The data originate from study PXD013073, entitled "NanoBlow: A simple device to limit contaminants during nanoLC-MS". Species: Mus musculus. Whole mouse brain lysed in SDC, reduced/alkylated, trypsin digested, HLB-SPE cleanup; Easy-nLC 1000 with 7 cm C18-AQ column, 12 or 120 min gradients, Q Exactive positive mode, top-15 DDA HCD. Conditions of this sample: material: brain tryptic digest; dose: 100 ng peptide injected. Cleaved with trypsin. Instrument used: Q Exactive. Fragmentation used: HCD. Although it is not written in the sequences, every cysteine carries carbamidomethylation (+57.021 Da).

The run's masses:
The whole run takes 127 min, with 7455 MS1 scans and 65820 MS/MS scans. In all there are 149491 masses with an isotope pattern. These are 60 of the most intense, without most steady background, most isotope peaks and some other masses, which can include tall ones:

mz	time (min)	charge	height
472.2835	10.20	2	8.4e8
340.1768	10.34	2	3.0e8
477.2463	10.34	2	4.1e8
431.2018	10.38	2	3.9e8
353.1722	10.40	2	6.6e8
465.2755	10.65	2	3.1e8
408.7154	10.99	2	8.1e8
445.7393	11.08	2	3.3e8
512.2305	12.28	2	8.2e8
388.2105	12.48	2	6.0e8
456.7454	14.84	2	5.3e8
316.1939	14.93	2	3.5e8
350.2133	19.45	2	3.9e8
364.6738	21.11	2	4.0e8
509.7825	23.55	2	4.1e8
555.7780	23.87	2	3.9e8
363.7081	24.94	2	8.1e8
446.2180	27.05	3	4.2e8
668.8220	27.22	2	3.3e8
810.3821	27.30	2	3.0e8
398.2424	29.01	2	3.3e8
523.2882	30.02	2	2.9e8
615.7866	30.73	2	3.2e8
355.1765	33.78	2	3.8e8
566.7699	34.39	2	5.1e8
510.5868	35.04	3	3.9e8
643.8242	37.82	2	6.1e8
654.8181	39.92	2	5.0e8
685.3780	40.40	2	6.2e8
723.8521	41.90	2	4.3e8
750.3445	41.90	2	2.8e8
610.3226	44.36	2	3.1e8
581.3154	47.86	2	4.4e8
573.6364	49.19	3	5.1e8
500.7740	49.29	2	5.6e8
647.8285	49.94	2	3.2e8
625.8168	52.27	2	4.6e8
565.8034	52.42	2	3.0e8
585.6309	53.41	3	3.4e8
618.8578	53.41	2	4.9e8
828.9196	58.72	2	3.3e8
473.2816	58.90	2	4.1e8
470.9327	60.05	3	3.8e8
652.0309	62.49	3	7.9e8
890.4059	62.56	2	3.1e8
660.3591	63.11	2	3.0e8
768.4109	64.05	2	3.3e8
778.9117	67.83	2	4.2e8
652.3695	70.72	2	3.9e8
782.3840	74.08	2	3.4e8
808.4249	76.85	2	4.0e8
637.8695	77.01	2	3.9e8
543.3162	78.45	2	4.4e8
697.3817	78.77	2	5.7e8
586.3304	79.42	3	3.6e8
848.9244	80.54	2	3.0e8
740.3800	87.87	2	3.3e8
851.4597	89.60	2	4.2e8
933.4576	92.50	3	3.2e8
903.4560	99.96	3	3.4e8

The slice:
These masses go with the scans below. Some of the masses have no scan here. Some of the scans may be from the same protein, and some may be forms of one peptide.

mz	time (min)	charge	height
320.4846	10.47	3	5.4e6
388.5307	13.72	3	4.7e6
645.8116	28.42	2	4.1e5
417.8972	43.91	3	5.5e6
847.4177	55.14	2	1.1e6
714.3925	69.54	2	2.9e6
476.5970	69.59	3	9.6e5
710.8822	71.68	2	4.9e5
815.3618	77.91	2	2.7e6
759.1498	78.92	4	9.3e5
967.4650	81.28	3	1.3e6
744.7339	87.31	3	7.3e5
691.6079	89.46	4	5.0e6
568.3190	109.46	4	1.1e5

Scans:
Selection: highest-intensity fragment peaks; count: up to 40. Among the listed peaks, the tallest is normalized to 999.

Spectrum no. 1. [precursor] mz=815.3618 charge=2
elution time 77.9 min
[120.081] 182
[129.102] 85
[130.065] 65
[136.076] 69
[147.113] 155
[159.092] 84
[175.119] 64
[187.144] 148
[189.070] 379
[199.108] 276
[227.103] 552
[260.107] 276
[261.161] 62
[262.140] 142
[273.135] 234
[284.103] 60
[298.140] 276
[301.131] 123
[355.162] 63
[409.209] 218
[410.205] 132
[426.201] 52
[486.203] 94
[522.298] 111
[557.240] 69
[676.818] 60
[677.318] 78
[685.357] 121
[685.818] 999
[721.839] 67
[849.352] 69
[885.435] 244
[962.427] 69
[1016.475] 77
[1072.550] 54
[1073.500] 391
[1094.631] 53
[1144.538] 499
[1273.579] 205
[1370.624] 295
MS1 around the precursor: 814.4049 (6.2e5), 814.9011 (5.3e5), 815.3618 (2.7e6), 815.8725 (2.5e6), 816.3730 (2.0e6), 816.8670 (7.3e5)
Interpreted peaks: 147.113 (y1+ +K), 262.140 (y2+ +D), 409.209 (y3+ +F), 522.298 (y4+ +L), 685.357 (y5+ +Y), 885.435 (y7+ +AE), 1016.475 (y8+ +M), 1073.500 (y9+ +G), 1144.538 (y10+ +A), 1273.579 (y11+ +E), 1370.624 (y12+ +P), 685.818 (y12++), 189.070 (b2+ +MG), 260.107 (b3+ +A), 486.203 (b5+ +PE), 557.240 (b6+ +A), 129.102 (y1-H2O+), 676.818 (y12-H2O++), 199.108 (PE-CO internal), 227.103 (PE internal), 261.161 (LF internal), 298.140 (APE internal), 355.162 (GAPE internal), 120.081 (immonium F), 136.076 (immonium Y), 677.318 (y12-H2O++ iso1)
Top hit: MGAPEAGMAEYLFDK, fairly confident

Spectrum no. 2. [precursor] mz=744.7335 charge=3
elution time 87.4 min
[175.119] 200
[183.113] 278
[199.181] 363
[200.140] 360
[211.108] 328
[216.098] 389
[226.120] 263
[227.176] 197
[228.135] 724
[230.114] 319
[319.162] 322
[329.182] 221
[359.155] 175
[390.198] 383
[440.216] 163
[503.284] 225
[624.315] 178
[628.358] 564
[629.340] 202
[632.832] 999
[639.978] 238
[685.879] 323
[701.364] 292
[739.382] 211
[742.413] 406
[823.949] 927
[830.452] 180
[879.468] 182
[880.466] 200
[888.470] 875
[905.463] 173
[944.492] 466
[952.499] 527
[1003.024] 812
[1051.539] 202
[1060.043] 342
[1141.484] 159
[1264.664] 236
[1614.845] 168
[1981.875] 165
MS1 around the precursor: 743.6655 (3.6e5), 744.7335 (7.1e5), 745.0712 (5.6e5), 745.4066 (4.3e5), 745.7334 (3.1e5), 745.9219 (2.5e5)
Interpreted peaks: 319.162 (y3+ +GDK), 390.198 (y4+ +A), 503.284 (y5+ +L), 830.452 (y8+ +PMV), 628.358 (y12++), 685.879 (y13++ +D), 742.413 (y14++ +L), 823.949 (y15++ +Y), 888.470 (y16++ +E), 952.499 (y17++ +Q), 1003.024 (y18++ +T), 1060.043 (y19++ +N), 228.135 (b2+ +IN), 329.182 (b3+ +T), 879.468 (y16-H2O++), 1051.539 (y19-NH3++), 211.108 (b2-NH3+), 440.216 (b4-NH3+), 200.140 (a2+), 216.098 (NT internal), 230.114 (TQ internal), 359.155 (TQE internal)
Top hit: INTQEYLDVLGRPMVLAGDK, confident

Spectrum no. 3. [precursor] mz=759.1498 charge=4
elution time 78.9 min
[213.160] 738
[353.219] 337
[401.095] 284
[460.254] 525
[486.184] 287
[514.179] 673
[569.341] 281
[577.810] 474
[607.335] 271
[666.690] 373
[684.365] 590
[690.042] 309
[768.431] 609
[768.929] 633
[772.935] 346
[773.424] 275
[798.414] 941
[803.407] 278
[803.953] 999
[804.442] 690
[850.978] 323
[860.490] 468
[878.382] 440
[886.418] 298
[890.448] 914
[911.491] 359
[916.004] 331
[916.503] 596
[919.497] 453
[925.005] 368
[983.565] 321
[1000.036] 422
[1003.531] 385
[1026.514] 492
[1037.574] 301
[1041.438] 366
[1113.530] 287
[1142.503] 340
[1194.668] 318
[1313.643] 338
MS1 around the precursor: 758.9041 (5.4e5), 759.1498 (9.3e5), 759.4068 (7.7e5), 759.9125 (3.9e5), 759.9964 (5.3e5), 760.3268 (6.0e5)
Interpreted peaks: 1037.574 (y10+), 768.431 (y15++), 803.953 (y16++ +A), 860.490 (y17++ +L), 925.005 (y18++ +E), 569.341 (b5+), 684.365 (b6+ +D), 798.414 (b8+ +GG), 911.491 (b9+ +L), 1026.514 (b10+ +D), 1313.643 (b13+ +SAE), 916.004 (y18-H2O++), 916.503 (y18-NH3++), 768.929 (y15++ iso1)
Top hit: RLEVADGGLDSAELATQLGVEHQAVVGAVK at M+1, fairly confident

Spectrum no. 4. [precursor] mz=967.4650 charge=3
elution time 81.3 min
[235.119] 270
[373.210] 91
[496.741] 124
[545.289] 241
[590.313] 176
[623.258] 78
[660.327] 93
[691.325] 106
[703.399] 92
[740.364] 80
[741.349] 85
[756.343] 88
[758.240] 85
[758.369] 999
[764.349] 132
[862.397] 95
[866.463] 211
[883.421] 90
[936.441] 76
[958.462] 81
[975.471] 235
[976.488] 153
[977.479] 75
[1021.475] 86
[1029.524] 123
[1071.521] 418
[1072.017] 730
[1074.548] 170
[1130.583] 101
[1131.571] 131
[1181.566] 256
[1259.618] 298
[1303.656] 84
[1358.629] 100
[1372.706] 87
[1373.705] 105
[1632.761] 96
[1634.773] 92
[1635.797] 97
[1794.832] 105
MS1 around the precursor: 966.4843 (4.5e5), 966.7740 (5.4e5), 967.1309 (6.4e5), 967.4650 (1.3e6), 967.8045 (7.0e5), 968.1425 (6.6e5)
Interpreted peaks: 590.313 (y5+), 703.399 (y6+ +L), 866.463 (y7+ +Y), 1029.524 (y8+ +Y), 1130.583 (y9+ +T), 1259.618 (y10+ +E), 1372.706 (y11+ +I), 1634.773 (y13+ +DF), 1794.832 (y14+ +C), 1071.521 (y17++ +PHL), 758.369 (b7+), 496.741 (b9++ +PH), 764.349 (b13++), 740.364 (b7-H2O+), 741.349 (b7-NH3+), 235.119 (PH internal), 623.258 (PHLCD internal), 1072.017 (y17++ iso1), 1373.705 (y11+ iso1)
Top hit: LATDKNDPHLCDFIETYYLSEQVK at M+1, fairly confident

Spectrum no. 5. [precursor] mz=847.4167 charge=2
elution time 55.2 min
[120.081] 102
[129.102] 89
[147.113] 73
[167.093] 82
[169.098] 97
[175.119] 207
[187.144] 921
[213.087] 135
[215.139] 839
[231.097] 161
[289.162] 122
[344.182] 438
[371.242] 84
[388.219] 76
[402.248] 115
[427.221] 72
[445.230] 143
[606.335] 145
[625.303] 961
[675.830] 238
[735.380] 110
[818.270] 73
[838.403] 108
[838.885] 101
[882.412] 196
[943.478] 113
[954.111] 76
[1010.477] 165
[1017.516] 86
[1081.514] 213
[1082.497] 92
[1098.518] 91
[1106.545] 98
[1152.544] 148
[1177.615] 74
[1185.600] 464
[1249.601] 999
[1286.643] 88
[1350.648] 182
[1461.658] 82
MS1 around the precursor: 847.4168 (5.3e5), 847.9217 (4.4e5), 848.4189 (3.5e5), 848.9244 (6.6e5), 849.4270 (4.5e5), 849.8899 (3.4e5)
Interpreted peaks: 175.119 (y1+ +R), 289.162 (y2+ +N), 402.248 (y3+ +L), 606.335 (y5+ +GF), 735.380 (y6+ +E), 882.412 (y7+ +M[Oxidation]), 1010.477 (y8+ +Q), 1081.514 (y9+ +A), 1152.544 (y10+ +A), 1249.601 (y11+ +P), 625.303 (y11++), 1350.648 (y12+ +T), 675.830 (y12++), 215.139 (b2+ +TL), 344.182 (b3+ +E), 445.230 (b4+ +T), 1017.516 (y9-CH4SO+), 1185.600 (y11-CH4SO+), 1286.643 (y12-CH4SO+), 427.221 (b4-H2O+), 187.144 (a2+), 838.403 (precursor-H2O++), 169.098 (PA internal), 213.087 (ET-H2O internal), 231.097 (ET internal), 120.081 (immonium F)
Top hit: TLETPAAQM[Oxidation]EGFLNR, confident

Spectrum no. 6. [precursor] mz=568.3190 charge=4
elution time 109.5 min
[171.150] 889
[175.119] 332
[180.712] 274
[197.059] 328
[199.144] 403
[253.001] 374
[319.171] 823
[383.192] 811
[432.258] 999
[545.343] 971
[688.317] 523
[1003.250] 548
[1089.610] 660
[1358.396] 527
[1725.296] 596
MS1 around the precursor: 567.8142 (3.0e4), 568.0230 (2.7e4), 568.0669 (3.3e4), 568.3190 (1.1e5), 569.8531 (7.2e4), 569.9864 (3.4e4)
Interpreted peaks: 175.119 (y1+ +R), 319.171 (y3+ +SG), 432.258 (y4+ +L), 545.343 (y5+ +L), 199.144 (b2+ +VV), 171.150 (a2+), 383.192 (PVAD internal)
Top hit: VVPVADIITPNQFEAELLSGR at M+2, fairly confident

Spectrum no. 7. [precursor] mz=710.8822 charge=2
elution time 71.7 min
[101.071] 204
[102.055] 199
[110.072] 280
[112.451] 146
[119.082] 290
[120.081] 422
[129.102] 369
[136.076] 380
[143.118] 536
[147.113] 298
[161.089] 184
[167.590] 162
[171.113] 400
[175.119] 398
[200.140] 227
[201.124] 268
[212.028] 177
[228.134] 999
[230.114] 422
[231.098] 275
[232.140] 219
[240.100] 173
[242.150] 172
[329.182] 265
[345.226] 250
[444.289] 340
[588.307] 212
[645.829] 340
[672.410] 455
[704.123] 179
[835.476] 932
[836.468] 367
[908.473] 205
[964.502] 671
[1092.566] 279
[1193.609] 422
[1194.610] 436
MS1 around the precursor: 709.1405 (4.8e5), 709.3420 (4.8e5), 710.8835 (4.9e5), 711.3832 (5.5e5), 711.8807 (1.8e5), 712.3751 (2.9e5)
Interpreted peaks: 175.119 (y1+ +R), 232.140 (y2+ +G), 345.226 (y3+ +L), 444.289 (y4+ +V), 672.410 (y6+ +LD), 835.476 (y7+ +Y), 964.502 (y8+ +E), 1092.566 (y9+ +Q), 1193.609 (y10+ +T), 228.134 (b2+ +IN), 329.182 (b3+ +T), 588.307 (y10-H2O++), 645.829 (y11-NH3++), 200.140 (a2+), 143.118 (LG-CO internal), 171.113 (LG internal), 230.114 (TQ internal), 101.071 (immonium Q), 102.055 (immonium E), 136.076 (immonium Y), 1194.610 (y10+ iso1)
Top hit: INTQEYLDVLGR, confident

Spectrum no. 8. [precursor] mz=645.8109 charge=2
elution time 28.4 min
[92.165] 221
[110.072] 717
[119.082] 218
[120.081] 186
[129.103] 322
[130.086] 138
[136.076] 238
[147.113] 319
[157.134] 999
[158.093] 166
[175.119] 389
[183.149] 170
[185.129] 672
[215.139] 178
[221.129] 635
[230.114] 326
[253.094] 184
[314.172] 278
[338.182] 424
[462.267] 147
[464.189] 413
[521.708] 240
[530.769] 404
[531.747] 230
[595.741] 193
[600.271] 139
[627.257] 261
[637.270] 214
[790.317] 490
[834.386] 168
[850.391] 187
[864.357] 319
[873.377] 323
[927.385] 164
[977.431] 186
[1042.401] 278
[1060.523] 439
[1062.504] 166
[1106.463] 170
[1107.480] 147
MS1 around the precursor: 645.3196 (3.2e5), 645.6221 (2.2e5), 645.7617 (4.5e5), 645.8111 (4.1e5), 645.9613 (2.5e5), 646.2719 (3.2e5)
Interpreted peaks: 147.113 (y1+ +K), 864.357 (y7+), 977.431 (y8+ +I), 1106.463 (y9+ +E), 185.129 (b2+ +AI), 314.172 (b3+ +E), 129.103 (y1-H2O+), 130.086 (y1-NH3+), 157.134 (a2+)
Top hit: AIEIDEQQGCK, fairly confident

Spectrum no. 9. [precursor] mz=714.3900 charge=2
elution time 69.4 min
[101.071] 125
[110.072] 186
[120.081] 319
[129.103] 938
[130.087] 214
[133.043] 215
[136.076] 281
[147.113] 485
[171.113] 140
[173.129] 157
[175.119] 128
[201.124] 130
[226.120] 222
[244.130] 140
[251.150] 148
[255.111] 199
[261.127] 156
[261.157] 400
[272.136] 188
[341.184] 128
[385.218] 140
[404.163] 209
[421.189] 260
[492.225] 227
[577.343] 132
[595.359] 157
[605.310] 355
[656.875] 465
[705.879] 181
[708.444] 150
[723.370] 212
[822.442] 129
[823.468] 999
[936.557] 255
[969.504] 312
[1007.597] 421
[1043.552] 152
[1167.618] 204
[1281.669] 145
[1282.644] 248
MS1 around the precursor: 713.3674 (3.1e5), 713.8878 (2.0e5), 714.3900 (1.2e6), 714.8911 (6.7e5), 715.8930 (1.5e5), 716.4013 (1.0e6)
Interpreted peaks: 147.113 (y1+ +K), 261.157 (y2+ +N), 421.189 (y3+ +C), 492.225 (y4+ +A), 605.310 (y5+ +I), 1043.552 (y9+), 656.875 (y11++ +RL), 272.136 (b2+ +DR), 385.218 (b3+ +L), 595.359 (b5+ +PL), 708.444 (b6+ +L), 823.468 (b7+ +D), 936.557 (b8+ +I), 1007.597 (b9+ +A), 1167.618 (b10+ +C), 1281.669 (b11+ +N), 129.103 (y1-H2O+), 130.087 (y1-NH3+), 244.130 (y2-NH3+), 404.163 (y3-NH3+), 255.111 (b2-NH3+), 577.343 (b5-H2O+), 705.879 (precursor-NH3++), 133.043 (immonium C(cam))
Top hit: DRLPLLDIACNK, confident

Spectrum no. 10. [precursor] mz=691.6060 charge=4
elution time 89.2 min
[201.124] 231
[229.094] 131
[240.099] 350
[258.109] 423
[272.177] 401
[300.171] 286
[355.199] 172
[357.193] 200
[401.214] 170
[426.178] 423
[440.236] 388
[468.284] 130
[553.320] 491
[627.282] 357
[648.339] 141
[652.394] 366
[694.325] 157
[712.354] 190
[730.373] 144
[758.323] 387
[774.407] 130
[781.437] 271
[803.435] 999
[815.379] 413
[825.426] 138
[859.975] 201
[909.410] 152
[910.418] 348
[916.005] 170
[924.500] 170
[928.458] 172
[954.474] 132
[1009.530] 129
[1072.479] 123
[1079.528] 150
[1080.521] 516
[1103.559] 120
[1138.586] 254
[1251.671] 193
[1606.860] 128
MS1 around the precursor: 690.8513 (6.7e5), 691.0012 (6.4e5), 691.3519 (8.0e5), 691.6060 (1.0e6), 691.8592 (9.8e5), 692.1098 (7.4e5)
Interpreted peaks: 440.236 (y3+ +QHR), 553.320 (y4+ +I), 652.394 (y5+ +V), 781.437 (y6+ +E), 1009.530 (y8+ +DL), 1138.586 (y9+ +E), 1251.671 (y10+ +L), 803.435 (y13++ +PEK), 859.975 (y14++ +I), 1103.559 (y18++), 258.109 (b2+ +EQ), 240.099 (b2-H2O+), 426.178 (b3-H2O+), 229.094 (NN internal), 272.177 (WL-CO internal), 300.171 (WL internal), 355.199 (PEK internal), 468.284 (IPEK internal), 712.354 (PEKLED internal)
Top hit: EQWLNNMQIPEKLEDLEVIQHR at M+1, tentative or EQWLNNMQ[Deamidated]IPEKLEDLEVIQHR, doubtful or EQWLNN[Deamidated]MQIPEKLEDLEVIQHR, doubtful or EQWLN[Deamidated]NMQIPEKLEDLEVIQHR, doubtful

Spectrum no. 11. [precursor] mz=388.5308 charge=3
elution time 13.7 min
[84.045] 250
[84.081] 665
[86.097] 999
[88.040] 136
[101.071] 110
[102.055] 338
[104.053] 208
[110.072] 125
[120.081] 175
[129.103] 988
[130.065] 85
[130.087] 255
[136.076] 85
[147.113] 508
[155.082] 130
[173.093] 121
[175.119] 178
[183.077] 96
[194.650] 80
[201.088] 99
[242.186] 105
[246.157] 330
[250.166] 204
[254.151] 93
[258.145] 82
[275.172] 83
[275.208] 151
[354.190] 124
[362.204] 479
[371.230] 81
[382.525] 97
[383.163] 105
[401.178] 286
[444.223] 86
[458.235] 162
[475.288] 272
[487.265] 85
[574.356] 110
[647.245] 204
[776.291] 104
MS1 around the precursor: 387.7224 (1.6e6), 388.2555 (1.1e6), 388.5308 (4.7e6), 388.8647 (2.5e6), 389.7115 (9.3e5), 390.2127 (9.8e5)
Interpreted peaks: 147.113 (y1+ +K), 275.208 (y2+ +K), 194.650 (y3++ +L), 401.178 (b3+ +ERD), 647.245 (b5+ +MD), 776.291 (b6+ +E), 129.103 (y1-H2O+), 130.087 (y1-NH3+), 250.166 (y4-H2O++), 102.055 (a1+), 382.525 (precursor-H2O+++), 371.230 (ELK internal), 84.045 (immonium E-H2O), 84.081 (immonium K-NH3), 86.097 (immonium L/I), 88.040 (immonium D), 104.053 (immonium M)
Top hit: ERDMDELKK, confident

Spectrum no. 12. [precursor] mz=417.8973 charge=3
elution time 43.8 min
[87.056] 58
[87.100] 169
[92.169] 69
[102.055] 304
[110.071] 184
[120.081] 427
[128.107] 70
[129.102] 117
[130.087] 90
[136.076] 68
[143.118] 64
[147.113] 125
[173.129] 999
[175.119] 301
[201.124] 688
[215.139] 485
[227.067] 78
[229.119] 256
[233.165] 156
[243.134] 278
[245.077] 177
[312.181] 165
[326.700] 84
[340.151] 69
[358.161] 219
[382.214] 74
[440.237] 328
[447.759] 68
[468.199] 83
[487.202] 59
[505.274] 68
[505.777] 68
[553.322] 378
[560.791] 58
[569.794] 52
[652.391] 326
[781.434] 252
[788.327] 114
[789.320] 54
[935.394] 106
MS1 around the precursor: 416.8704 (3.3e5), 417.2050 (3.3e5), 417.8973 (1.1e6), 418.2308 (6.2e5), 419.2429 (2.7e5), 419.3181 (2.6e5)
Interpreted peaks: 175.119 (y1+ +R), 312.181 (y2+ +H), 440.237 (y3+ +Q), 553.322 (y4+ +I), 652.391 (y5+ +V), 326.700 (y5++), 781.434 (y6+ +E), 447.759 (y7++ +L), 505.274 (y8++ +D), 569.794 (y9++ +E), 243.134 (b2+ +LE), 358.161 (b3+ +D), 382.214 (y6-H2O++), 560.791 (y9-H2O++), 340.151 (b3-H2O+), 215.139 (a2+), 201.124 (DL-CO internal), 227.067 (ED-H2O internal), 229.119 (DL internal), 245.077 (ED internal), 487.202 (EDLE internal), 102.055 (immonium E), 110.071 (immonium H), 505.777 (y8++ iso1)
Top hit: LEDLEVIQHR, confident

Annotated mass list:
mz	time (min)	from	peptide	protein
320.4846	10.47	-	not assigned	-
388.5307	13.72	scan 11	ERDMDELKK	Atp1a1
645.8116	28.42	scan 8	AIEIDEQQGCK	Fgfr1op2
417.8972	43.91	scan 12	LEDLEVIQHR	Sptbn1
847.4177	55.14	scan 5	TLETPAAQM[Oxidation]EGFLNR	Sptbn1
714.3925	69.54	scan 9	DRLPLLDIACNK	Phyhip
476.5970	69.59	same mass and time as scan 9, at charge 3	DRLPLLDIACNK	Phyhip
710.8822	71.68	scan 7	INTQEYLDVLGR	Cacna2d1 (or a close relative)
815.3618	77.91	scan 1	MGAPEAGMAEYLFDK	Fth1
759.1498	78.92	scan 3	RLEVADGGLDSAELATQLGVEHQAVVGAVK at M+1	Farsa
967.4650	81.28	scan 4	LATDKNDPHLCDFIETYYLSEQVK at M+1	Fth1
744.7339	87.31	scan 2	INTQEYLDVLGRPMVLAGDK	Cacna2d1
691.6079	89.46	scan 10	EQWLNNMQIPEKLEDLEVIQHR at M+1 (modification uncertain)	Sptbn1
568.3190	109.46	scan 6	VVPVADIITPNQFEAELLSGR at M+2	Pdxk

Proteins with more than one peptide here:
- Scans 1 and 4: 2 peptides of Ferritin heavy chain (Fth1, P09528). These scans cover residues 121-144 and 159-173 of its 182 residues.
- Scans 2 and 7: 2 peptides of Voltage-dependent calcium channel subunit alpha-2/delta-1 (Cacna2d1, O08532). These scans cover residues 421-440 of its 1103 residues. 1 of the peptides could also come from a close relative.
- Scans 5, 10 and 12: 3 peptides of Spectrin beta chain, non-erythrocytic 1 (Sptbn1, Q62261). These scans cover residues 869-890 and 2191-2205 of its 2363 residues.